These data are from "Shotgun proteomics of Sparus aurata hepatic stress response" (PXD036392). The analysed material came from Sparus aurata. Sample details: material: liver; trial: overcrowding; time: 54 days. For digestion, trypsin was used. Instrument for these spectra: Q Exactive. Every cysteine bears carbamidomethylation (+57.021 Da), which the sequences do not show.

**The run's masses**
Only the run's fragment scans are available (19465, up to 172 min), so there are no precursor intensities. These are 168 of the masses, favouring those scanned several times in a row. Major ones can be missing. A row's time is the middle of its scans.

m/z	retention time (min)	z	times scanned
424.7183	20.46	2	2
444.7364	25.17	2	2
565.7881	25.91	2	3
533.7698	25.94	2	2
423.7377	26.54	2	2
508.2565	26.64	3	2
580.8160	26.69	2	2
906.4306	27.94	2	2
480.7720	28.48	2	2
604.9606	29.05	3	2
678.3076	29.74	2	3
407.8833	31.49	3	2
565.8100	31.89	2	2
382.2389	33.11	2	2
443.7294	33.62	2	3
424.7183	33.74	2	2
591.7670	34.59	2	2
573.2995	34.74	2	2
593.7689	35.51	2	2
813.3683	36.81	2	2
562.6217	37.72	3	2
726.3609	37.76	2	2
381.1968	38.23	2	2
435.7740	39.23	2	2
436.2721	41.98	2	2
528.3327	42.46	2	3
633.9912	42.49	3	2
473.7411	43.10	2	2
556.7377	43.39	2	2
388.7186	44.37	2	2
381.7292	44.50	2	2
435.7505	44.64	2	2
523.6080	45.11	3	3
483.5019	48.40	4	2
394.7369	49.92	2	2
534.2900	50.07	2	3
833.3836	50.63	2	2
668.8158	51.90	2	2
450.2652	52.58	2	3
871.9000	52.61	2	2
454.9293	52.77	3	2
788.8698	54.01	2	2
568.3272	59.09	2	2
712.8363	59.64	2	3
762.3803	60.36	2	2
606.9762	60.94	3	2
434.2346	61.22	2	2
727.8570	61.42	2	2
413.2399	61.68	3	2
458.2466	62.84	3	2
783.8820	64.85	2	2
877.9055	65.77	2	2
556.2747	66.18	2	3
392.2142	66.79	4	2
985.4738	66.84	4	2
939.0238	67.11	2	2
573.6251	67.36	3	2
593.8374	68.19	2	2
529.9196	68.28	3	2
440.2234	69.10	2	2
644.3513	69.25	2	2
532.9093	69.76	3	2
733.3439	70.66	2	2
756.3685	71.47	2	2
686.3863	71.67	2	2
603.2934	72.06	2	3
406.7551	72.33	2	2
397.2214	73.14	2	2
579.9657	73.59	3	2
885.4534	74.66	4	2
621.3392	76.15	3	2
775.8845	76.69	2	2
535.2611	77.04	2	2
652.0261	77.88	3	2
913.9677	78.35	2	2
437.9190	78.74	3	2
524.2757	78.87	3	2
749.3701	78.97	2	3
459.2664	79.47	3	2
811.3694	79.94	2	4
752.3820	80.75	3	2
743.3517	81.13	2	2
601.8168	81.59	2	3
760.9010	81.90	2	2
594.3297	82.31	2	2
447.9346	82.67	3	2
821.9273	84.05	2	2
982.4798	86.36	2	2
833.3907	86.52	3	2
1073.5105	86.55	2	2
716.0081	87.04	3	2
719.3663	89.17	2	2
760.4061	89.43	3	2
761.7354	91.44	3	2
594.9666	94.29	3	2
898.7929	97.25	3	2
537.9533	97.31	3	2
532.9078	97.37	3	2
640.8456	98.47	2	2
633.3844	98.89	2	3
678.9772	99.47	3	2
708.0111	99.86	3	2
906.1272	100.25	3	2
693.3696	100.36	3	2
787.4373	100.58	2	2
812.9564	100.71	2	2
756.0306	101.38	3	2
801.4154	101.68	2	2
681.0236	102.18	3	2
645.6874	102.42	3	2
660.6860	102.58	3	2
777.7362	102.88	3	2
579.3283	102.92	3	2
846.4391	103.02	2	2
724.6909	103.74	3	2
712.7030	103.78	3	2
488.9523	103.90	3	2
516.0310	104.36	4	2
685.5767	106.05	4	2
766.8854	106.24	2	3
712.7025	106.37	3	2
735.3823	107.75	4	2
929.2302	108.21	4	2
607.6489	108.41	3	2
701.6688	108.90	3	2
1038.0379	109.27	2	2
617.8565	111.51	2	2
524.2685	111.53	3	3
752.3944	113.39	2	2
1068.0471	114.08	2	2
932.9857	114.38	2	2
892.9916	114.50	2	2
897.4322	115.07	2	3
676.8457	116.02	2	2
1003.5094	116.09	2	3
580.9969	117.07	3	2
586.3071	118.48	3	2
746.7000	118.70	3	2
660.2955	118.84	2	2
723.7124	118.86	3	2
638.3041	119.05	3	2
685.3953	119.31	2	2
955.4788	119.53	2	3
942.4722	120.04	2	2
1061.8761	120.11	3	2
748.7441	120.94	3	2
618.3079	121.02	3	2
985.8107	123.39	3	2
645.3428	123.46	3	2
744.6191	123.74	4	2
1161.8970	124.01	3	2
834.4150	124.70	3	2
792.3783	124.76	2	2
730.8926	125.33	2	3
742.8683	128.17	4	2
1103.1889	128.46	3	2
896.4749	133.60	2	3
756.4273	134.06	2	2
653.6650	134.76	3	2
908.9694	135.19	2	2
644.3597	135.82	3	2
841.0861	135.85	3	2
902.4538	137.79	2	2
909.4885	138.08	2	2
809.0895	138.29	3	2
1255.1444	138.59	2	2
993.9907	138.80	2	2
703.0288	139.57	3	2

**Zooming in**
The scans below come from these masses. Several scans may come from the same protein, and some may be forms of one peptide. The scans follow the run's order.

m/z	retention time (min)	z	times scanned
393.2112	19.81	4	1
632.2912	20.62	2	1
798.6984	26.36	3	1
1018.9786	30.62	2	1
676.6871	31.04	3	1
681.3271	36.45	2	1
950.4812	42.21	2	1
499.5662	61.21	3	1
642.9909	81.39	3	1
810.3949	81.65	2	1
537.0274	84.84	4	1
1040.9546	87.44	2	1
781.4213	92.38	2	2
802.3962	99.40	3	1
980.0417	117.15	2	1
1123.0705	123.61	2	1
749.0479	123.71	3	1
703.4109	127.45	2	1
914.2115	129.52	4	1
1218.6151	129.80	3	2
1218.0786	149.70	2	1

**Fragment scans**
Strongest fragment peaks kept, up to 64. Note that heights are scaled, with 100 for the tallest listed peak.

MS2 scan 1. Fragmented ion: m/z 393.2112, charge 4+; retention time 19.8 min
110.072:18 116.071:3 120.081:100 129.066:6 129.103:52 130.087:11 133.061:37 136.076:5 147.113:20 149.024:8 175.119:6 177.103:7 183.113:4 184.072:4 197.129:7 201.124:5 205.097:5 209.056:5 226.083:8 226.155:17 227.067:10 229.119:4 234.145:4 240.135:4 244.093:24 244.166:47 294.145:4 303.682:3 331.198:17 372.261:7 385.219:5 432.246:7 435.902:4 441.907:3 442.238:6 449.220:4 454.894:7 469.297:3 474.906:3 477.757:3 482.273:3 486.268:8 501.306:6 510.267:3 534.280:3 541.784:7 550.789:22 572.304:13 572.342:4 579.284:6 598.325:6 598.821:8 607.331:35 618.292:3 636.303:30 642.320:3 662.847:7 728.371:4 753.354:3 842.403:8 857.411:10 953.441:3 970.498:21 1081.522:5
Putative peptide: IDQLERENAEKPK, 0.99
Protein: C1q domain-containing protein (A0A671X089)
What each peak is: 147.11 is y1 +K; 244.17 is y2 +P; 372.26 is y3 +K; 501.31 is y4 +E; 572.34 is y5 +A; 486.27 is y8^2 +REN; 550.79 is y9^2 +E; 607.33 is y10^2 +L; 229.12 is b2 +ID; 129.10 is y1-18; 130.09 is y1-17; 226.16 is y2-18; 477.76 is y8-17^2; 541.78 is y9-18^2; 598.33 is y10-18^2; 598.82 is y10-17^2; 662.85 is y11-17^2; 201.12 is a2

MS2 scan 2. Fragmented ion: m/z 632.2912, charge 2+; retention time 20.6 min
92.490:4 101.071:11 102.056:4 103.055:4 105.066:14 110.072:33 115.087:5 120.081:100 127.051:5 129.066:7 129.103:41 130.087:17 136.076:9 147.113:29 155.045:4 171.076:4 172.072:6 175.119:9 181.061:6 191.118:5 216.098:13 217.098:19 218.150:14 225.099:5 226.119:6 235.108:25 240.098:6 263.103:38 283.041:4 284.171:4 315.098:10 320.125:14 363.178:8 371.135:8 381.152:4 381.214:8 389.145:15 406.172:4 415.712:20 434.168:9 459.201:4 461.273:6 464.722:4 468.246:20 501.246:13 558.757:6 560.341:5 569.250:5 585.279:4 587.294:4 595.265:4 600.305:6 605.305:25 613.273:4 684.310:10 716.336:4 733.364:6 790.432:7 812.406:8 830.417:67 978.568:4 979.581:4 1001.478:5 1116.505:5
Putative peptide: FDGNPQHSYAK, 0.99
Protein: Cysteine--tRNA ligase, cytoplasmic (CARS1, A0A671X7Q2)
What each peak is: 147.11 is y1 +K; 218.15 is y2 +A; 381.21 is y3 +Y; 468.25 is y4 +S; 605.31 is y5 +H; 733.36 is y6 +Q; 830.42 is y7 +P; 415.71 is y7^2; 1001.48 is y9 +GN; 501.25 is y9^2; 1116.51 is y10 +D; 558.76 is y10^2; 263.10 is b2 +FD; 320.13 is b3 +G; 434.17 is b4 +N; 129.10 is y1-18; 130.09 is y1-17; 587.29 is y5-18; 716.34 is y6-17; 812.41 is y7-18; 235.11 is a2; 406.17 is a4; 172.07 is int GN; 225.10 is int HS; 226.12 is int PQ; 363.18 is int PQH; 459.20 is int HSYA; 613.27 is int PQHSY; 684.31 is int PQHSYA; 101.07 is immonium Q; 110.07 is immonium H; 120.08 is immonium F; 136.08 is immonium Y

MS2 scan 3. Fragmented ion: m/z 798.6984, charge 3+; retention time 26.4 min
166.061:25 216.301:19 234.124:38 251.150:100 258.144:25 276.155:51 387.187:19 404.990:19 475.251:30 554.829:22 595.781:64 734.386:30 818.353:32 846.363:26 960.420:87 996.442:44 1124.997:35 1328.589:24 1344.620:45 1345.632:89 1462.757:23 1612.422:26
Putative peptide: RNEAYTSRPDGEEEGLDAQEK, 0.60; alternatively something unlisted, 0.40
Protein: Protein scribble homolog (SCRIB, A0A671XTL8), if the peptide is right
What each peak is: 276.16 is y2 +EK; 475.25 is y4 +AQ; 595.78 is b10^2; 846.36 is b15^2; 960.42 is b17^2 +LD; 258.14 is y2-18; 387.19 is y3-17

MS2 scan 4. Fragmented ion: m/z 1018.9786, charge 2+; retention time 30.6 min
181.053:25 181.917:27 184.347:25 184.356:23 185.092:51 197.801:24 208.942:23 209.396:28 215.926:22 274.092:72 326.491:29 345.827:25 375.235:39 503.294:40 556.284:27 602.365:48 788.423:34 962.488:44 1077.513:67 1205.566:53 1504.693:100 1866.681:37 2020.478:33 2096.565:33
Putative peptide: TTTASAGNQQDSSGEVQSLR, 0.90
Protein: Coronin (coro1a, A0A671Y936)
What each peak is: 375.24 is y3 +SLR; 503.29 is y4 +Q; 602.37 is y5 +V; 788.42 is y7 +GE; 962.49 is y9 +SS; 1077.51 is y10 +D; 1205.57 is y11 +Q; 1504.69 is y14 +GNQ; 185.09 is b2-18

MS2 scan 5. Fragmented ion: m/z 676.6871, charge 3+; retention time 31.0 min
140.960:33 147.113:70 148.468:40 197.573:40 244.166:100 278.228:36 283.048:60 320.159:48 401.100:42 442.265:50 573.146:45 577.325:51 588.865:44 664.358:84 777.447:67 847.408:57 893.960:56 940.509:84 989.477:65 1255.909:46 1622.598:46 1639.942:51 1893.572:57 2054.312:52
Putative peptide: AAVGNHPVQDVYLSSNTKK, 0.90
Protein: Phenazine biosynthesis like protein domain containing (PBLD, A0A671YQH4)
What each peak is: 147.11 is y1 +K; 577.33 is y5; 664.36 is y6 +S; 777.45 is y7 +L; 940.51 is y8 +Y; 893.96 is y16^2; 989.48 is b10

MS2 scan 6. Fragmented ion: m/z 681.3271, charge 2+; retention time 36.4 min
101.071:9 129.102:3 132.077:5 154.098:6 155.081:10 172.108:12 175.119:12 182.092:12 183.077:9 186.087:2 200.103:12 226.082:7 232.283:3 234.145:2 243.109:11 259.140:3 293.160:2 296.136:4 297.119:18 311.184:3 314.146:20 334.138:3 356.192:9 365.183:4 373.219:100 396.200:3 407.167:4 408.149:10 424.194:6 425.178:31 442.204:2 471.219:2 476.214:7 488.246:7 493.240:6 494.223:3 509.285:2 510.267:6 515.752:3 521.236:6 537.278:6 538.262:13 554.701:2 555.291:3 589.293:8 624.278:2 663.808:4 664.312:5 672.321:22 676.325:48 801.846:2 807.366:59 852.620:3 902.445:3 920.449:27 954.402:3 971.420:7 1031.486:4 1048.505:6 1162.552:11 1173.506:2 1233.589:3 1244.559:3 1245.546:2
Putative peptide: QANQLMSTDPTR, 0.99
Protein: Urocanate hydratase (UROC1, A0A671VXR9)
What each peak is: 175.12 is y1 +R; 373.22 is y3 +PT; 488.25 is y4 +D; 589.29 is y5 +T; 676.33 is y6 +S; 807.37 is y7 +M; 920.45 is y8 +L; 1048.51 is y9 +Q; 1162.55 is y10 +N; 1233.59 is y11 +A; 200.10 is b2 +QA; 314.15 is b3 +N; 442.20 is b4 +Q; 555.29 is b5 +L; 259.14 is y2-17; 356.19 is y3-17; 471.22 is y4-17; 902.45 is y8-18; 1031.49 is y9-17; 515.75 is y9-18^2; 182.09 is b2-18; 183.08 is b2-17; 296.14 is b3-18; 297.12 is b3-17; 424.19 is b4-18; 425.18 is b4-17; 537.28 is b5-18; 538.26 is b5-17; 971.42 is b9-18; 101.07 is a1; 172.11 is a2; 672.32 is parent-18^2; 186.09 is int AN; 243.11 is int NQ

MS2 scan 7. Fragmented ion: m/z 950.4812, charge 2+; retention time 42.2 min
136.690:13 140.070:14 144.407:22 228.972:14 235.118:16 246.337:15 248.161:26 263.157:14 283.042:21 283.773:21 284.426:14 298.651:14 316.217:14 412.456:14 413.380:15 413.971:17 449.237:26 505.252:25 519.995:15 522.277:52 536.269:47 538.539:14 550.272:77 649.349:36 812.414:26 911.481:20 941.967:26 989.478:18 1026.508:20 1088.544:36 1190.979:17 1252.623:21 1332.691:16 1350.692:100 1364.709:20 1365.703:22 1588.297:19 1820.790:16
Relative to scan 5, the neutral mass is about 128.09 Da lighter. Shared peaks include scan 5's b10. Shifted by that mass: that scan's y5 to 449.24 (y4 here), y6 to 536.27 (y5 here), y7 to 649.35 (y6 here), y8 to 812.41 (y7 here).
Putative peptide: AAVGNHPVQDVYLSSNTK, 0.90
Protein: Phenazine biosynthesis like protein domain containing (PBLD, A0A671YQH4)
What each peak is: 248.16 is y2 +TK; 449.24 is y4 +SN; 536.27 is y5 +S; 649.35 is y6 +L; 812.41 is y7 +Y; 911.48 is y8 +V; 1026.51 is y9 +D; 1350.69 is y12 +PVQ; 550.27 is b6; 989.48 is b10; 1088.54 is b11 +V; 1364.71 is b13 +YL; 505.25 is y9-17^2; 1332.69 is y12-18; 522.28 is a6; 941.97 is parent-17^2; 235.12 is int HP; 1365.70 is b13 isotope

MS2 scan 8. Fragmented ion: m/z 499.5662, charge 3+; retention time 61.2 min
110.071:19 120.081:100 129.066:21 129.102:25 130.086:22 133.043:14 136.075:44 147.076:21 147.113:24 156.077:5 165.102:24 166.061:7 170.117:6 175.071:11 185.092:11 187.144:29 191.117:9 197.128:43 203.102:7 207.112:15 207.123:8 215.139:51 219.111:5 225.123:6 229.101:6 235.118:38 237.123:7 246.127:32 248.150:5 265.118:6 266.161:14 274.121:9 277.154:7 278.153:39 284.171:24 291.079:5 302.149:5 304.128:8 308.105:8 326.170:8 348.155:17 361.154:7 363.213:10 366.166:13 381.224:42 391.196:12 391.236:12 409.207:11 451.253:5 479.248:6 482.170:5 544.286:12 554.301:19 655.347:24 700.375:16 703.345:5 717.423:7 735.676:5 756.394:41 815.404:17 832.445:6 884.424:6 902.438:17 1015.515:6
Putative peptide: SSFCLSN[+0.9840]GVYPHK, 0.99
Protein: Large ribosomal subunit protein eL6 (RPL6, A0A671YLF6)
What each peak is: 147.11 is y1 +K; 284.17 is y2 +H; 381.22 is y3 +P; 191.12 is y3^2; 544.29 is y4 +Y; 700.38 is y6 +GV; 815.40 is y7 +N[+0.9840]; 902.44 is y8 +S; 1015.52 is y9 +L; 175.07 is b2 +SS; 482.17 is b4 +FC; 129.10 is y1-18; 130.09 is y1-17; 266.16 is y2-18; 363.21 is y3-18; 884.42 is y8-18; 304.13 is b3-18; 147.08 is a2; 361.15 is int CLS; 110.07 is immonium H; 120.08 is immonium F; 133.04 is immonium C(cam); 136.08 is immonium Y

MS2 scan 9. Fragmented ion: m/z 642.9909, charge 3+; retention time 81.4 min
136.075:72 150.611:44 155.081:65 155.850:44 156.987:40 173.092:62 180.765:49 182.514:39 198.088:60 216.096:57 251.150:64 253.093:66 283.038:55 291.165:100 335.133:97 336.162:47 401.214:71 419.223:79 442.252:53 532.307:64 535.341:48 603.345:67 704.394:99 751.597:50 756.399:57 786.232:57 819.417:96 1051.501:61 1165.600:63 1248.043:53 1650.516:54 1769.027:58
Putative peptide: EATNPIHLTMDTALQSGK, 0.90
Protein: Eukaryotic translation initiation factor 3 subunit F (EIF3F, A0A671UPF0)
What each peak is: 291.17 is y3 +SGK; 419.22 is y4 +Q; 532.31 is y5 +L; 603.35 is y6 +A; 704.39 is y7 +T; 819.42 is y8 +D; 1051.50 is y10 +TM; 756.40 is y14^2; 401.21 is y4-18; 173.09 is a2

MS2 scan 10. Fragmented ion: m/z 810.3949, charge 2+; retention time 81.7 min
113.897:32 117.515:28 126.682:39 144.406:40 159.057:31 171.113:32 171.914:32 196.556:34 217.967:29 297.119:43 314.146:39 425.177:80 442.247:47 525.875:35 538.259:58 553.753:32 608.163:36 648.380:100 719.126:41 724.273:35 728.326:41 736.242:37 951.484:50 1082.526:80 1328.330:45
Putative peptide: [-17.0265]-QANQLMSTDPTRFK, 0.90
Protein: Urocanate hydratase (UROC1, A0A671VXR9)
What each peak is: 648.38 is y5; 951.48 is y8 +STD; 1082.53 is y9 +M; 297.12 is b3 +[-17.0265]-QAN; 425.18 is b4 +Q; 538.26 is b5 +L; 314.15 is int ANQ

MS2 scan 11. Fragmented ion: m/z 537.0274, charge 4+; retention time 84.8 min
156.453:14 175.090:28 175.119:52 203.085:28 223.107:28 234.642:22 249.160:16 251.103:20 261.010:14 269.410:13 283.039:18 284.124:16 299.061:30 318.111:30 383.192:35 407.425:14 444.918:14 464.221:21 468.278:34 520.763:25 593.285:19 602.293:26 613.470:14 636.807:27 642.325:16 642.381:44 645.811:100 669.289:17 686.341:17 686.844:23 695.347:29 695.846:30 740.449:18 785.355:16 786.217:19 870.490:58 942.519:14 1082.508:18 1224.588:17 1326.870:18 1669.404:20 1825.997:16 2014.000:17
Putative peptide: AGQQLSGIVSYLNETDHRR via the M+1 peak, 0.90
Protein: Acyl-coenzyme A oxidase (ACOX1, A0A671YGZ3)
What each peak is: 175.12 is y1 +R; 468.28 is y3 +HR; 234.64 is y3^2; 464.22 is y7^2; 520.76 is y8^2 +L; 602.29 is y9^2 +Y; 645.81 is y10^2 +S; 695.35 is y11^2 +V; 642.33 is b7; 593.29 is y9-18^2; 636.81 is y10-18^2; 686.34 is y11-18^2; 686.84 is y11-18^2 isotope; 695.85 is y11^2 isotope

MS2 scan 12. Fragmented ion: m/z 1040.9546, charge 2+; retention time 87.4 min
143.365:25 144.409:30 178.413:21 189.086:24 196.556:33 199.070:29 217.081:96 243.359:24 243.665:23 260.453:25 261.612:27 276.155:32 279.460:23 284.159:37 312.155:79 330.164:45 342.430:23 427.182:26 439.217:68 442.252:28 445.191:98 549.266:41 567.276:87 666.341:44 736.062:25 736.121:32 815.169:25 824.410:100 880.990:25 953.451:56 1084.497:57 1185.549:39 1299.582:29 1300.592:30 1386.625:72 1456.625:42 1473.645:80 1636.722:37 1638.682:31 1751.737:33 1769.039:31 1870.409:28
Putative peptide: DTLDYSSNTMESAVQYEK, 0.99
Protein: Cysteine--tRNA ligase, cytoplasmic (CARS1, A0A671X7Q2)
What each peak is: 276.16 is y2 +EK; 439.22 is y3 +Y; 567.28 is y4 +Q; 666.34 is y5 +V; 824.41 is y7 +SA; 953.45 is y8 +E; 1084.50 is y9 +M; 1185.55 is y10 +T; 1299.58 is y11 +N; 1386.63 is y12 +S; 1473.65 is y13 +S; 1636.72 is y14 +Y; 1751.74 is y15 +D; 217.08 is b2 +DT; 330.16 is b3 +L; 445.19 is b4 +D; 549.27 is y4-18; 1456.63 is y13-17; 199.07 is b2-18; 312.16 is b3-18; 427.18 is b4-18; 189.09 is a2; 1300.59 is y11 isotope

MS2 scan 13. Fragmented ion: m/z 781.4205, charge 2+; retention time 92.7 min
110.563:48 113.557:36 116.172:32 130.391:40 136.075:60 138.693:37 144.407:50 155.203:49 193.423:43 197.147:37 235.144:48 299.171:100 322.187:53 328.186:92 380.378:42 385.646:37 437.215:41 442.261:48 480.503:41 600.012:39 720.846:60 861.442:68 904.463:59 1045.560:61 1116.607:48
Putative peptide: NALFAAINQGSNITK, 0.90
Protein: Adenylyl cyclase-associated protein (CAP1, A0A671U7N5)
What each peak is: 861.44 is y8; 1045.56 is y10 +AI; 1116.61 is y11 +A; 299.17 is b3 +NAL

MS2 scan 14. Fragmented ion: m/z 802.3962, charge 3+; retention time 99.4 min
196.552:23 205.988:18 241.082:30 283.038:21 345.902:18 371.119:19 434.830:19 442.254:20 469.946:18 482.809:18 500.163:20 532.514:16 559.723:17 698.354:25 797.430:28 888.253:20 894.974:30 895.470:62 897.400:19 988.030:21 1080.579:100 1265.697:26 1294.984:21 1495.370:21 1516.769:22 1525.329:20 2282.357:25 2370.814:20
Putative peptide: [+42.0106]-SEGDSVGESIHGKPSVVGAFFTR, 0.90
Protein: Protein RER1 (RER1, A0A671XCX7)
What each peak is: 698.35 is y6; 797.43 is y7 +V; 1080.58 is y10 +PSV; 1265.70 is y12 +GK; 894.97 is y17^2; 988.03 is y19^2 +SV; 241.08 is b2-18; 500.16 is b5-18; 895.47 is y17^2 isotope

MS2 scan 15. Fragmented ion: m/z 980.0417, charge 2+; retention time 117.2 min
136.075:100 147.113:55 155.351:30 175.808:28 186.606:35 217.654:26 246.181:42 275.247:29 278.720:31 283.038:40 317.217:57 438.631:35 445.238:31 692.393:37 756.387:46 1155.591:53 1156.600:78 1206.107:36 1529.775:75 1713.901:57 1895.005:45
Putative peptide: GSLSEEAVRDLTVATIAVK, 0.60; alternatively something unlisted, 0.40
Protein: Bifunctional purine biosynthesis protein ATIC (ATIC, A0A671WYC6), if the peptide is right
What each peak is: 147.11 is y1 +K; 246.18 is y2 +V; 317.22 is y3 +A; 1529.78 is b15; 1713.90 is b17 +IA; 756.39 is b15-18^2

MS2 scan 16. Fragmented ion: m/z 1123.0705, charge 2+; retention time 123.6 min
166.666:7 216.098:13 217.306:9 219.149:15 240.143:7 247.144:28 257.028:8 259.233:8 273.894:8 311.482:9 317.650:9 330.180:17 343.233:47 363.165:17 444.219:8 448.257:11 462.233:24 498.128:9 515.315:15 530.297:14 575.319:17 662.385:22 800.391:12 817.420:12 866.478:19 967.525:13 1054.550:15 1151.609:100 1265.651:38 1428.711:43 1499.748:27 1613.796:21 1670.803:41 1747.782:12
Putative peptide: VFTNIGNAYNPSTGFFTAPVK, 0.99
Protein: C1q domain-containing protein (A0A671X089)
What each peak is: 343.23 is y3 +PVK; 515.32 is y5 +TA; 662.39 is y6 +F; 866.48 is y8 +GF; 967.53 is y9 +T; 1054.55 is y10 +S; 1151.61 is y11 +P; 1265.65 is y12 +N; 1428.71 is y13 +Y; 1499.75 is y14 +A; 1613.80 is y15 +N; 1670.80 is y16 +G; 247.14 is b2 +VF; 462.23 is b4 +TN; 575.32 is b5 +I; 817.42 is b8 +GNA; 330.18 is b3-18; 444.22 is b4-18; 800.39 is b8-17; 219.15 is a2; 216.10 is int TN; 363.17 is int FTN

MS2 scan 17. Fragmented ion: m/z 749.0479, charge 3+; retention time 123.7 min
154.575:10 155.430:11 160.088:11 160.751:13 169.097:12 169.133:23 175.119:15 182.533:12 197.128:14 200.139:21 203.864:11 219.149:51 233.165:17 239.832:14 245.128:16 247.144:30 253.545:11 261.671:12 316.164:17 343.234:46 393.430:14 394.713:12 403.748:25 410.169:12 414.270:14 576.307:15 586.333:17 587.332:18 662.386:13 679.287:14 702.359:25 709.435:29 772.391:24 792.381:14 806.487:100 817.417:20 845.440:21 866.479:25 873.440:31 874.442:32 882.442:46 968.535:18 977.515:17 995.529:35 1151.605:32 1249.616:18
The same neutral mass as scan 16, in a different charge state and at about the same time. Shared peaks include that scan's b2, b8, y3, y6, y8 and y11.
Putative peptide: VFTNIGNAYNPSTGFFTAPVK, 0.90
Protein: C1q domain-containing protein (A0A671X089)
What each peak is: 343.23 is y3 +PVK; 414.27 is y4 +A; 662.39 is y6 +FT; 866.48 is y8 +GF; 1151.61 is y11 +PST; 576.31 is y11^2; 247.14 is b2 +VF; 817.42 is b8; 219.15 is a2
Probably co-isolated: EAGVHAFLGIPFAKPPVGPALR, 3+, precursor 748.76. Ions: 175.12 is y1; 709.44 is y7; 806.49 is y8; 882.44 is b9; 995.53 is b10

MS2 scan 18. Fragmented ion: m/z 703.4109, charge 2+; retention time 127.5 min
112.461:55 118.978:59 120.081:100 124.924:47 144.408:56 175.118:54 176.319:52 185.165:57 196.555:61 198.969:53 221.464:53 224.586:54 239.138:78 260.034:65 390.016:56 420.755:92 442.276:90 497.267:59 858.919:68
Putative peptide: no confident match

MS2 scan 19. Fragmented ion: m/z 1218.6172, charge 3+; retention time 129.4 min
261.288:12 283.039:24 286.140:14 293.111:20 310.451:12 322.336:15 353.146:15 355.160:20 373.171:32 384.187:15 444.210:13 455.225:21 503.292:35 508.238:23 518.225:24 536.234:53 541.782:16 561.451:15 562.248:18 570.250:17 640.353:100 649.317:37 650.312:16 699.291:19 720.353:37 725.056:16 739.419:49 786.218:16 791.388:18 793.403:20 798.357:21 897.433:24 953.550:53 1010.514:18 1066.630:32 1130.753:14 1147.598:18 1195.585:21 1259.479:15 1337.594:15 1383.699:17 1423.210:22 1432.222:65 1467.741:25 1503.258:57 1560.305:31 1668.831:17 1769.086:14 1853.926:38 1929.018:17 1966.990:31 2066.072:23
Putative peptide: SGVEYIAAPAGSAADEVVINACNEQAITLVHTNLR, 0.90
Protein: Bifunctional purine biosynthesis protein ATIC (ATIC, A0A671WYC6)
What each peak is: 503.29 is y4; 640.35 is y5 +H; 739.42 is y6 +V; 953.55 is y8 +TL; 1066.63 is y9 +I; 1668.83 is y14; 1853.93 is y16 +NA; 1966.99 is y17 +I; 2066.07 is y18 +V; 1147.60 is y20^2 +EV; 1383.70 is y26^2; 1432.22 is y27^2 +P; 1467.74 is y28^2 +A; 1503.26 is y29^2 +A; 373.17 is b4; 536.23 is b5 +Y; 649.32 is b6 +I; 720.35 is b7 +A; 791.39 is b8 +A; 1423.21 is y27-18^2; 355.16 is b4-18; 518.23 is b5-18; 508.24 is a5; 286.14 is int GVE; 293.11 is int EY; 384.19 is int PAGSA; 455.23 is int PAGSAA

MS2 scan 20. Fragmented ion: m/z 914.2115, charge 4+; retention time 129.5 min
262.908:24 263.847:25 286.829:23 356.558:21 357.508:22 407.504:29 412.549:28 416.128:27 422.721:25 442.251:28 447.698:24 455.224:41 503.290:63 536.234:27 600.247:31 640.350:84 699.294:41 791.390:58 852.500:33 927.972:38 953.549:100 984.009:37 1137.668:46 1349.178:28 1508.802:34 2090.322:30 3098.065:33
Same neutral mass as scan 19, in a different charge state and at about the same time. Recurring here: that scan's b5, b8, y4, y5 and y8.
Putative peptide: SGVEYIAAPAGSAADEVVINACNEQAITLVHTNLR, 0.90
Protein: Bifunctional purine biosynthesis protein ATIC (ATIC, A0A671WYC6)
What each peak is: 503.29 is y4; 640.35 is y5 +H; 852.50 is y7 +LV; 953.55 is y8 +T; 1137.67 is y10 +AI; 1508.80 is y13 +NEQ; 984.01 is y17^2; 536.23 is b5; 791.39 is b8 +IAA; 455.22 is int PAGSAA

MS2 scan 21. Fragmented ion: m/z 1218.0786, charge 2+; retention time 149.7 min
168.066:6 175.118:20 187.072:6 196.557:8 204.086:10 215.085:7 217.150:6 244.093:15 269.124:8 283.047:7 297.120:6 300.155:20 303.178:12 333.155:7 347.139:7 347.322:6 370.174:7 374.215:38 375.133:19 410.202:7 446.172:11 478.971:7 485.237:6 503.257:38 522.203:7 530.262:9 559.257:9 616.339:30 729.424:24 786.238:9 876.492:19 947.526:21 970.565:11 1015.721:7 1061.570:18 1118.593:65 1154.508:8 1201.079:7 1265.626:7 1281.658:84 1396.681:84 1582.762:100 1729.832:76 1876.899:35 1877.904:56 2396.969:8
Putative peptide: LADAGMFFWDYGNAFLLEAQR, 0.99
Protein: Urocanate hydratase (UROC1, A0A671VXR9)
What each peak is: 175.12 is y1 +R; 303.18 is y2 +Q; 374.22 is y3 +A; 503.26 is y4 +E; 616.34 is y5 +L; 729.42 is y6 +L; 876.49 is y7 +F; 947.53 is y8 +A; 1061.57 is y9 +N; 1118.59 is y10 +G; 1281.66 is y11 +Y; 1396.68 is y12 +D; 1582.76 is y13 +W; 1729.83 is y14 +F; 1876.90 is y15 +F; 300.16 is b3 +LAD; 559.26 is b6 +AGM; 410.20 is b5-18; 187.07 is int AD; 244.09 is int DAG; 333.16 is int NAF; 375.13 is int DAGM; 1877.90 is y15 isotope

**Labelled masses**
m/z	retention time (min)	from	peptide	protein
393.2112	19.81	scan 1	IDQLERENAEKPK	C1q domain-containing protein (A0A671X089)
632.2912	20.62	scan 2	FDGNPQHSYAK	CARS1
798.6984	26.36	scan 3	RNEAYTSRPDGEEEGLDAQEK (uncertain)	SCRIB, if the peptide is right
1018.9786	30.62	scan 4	TTTASAGNQQDSSGEVQSLR	coro1a
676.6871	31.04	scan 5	AAVGNHPVQDVYLSSNTKK	PBLD
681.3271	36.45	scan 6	QANQLMSTDPTR	UROC1
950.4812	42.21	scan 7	AAVGNHPVQDVYLSSNTK	PBLD
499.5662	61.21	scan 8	SSFCLSN[+0.9840]GVYPHK	RPL6
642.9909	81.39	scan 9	EATNPIHLTMDTALQSGK	EIF3F
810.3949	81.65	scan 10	[-17.0265]-QANQLMSTDPTRFK	UROC1
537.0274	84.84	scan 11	AGQQLSGIVSYLNETDHRR via the M+1 peak	ACOX1
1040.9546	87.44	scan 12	DTLDYSSNTMESAVQYEK	CARS1
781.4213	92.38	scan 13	NALFAAINQGSNITK	CAP1
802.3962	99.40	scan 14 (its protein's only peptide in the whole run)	[+42.0106]-SEGDSVGESIHGKPSVVGAFFTR	RER1 (rests on one peptide)
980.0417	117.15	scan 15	GSLSEEAVRDLTVATIAVK (uncertain)	ATIC, if the peptide is right
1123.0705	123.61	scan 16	VFTNIGNAYNPSTGFFTAPVK	C1q domain-containing protein (A0A671X089)
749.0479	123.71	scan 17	VFTNIGNAYNPSTGFFTAPVK	C1q domain-containing protein (A0A671X089)
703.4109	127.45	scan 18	unknown	-
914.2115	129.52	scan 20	SGVEYIAAPAGSAADEVVINACNEQAITLVHTNLR	ATIC
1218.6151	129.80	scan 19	SGVEYIAAPAGSAADEVVINACNEQAITLVHTNLR	ATIC
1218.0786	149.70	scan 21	LADAGMFFWDYGNAFLLEAQR	UROC1

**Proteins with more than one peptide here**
- Scans 1, 16 and 17: 2 peptides of C1q domain-containing protein (A0A671X089). These scans cover residues 250-262 and 289-309 of its 395 residues.
- Scans 2 and 12: 2 peptides of Cysteine--tRNA ligase, cytoplasmic (CARS1, A0A671X7Q2). These scans cover residues 362-372 and 527-544 of its 832 residues.
- Scans 5 and 7: 2 peptides of Phenazine biosynthesis like protein domain containing (PBLD, A0A671YQH4). These scans cover residues 180-198 of its 325 residues.
- Scans 6, 10 and 21: 3 peptides of Urocanate hydratase (UROC1, A0A671VXR9). These scans cover residues 379-392 and 409-429 of its 691 residues.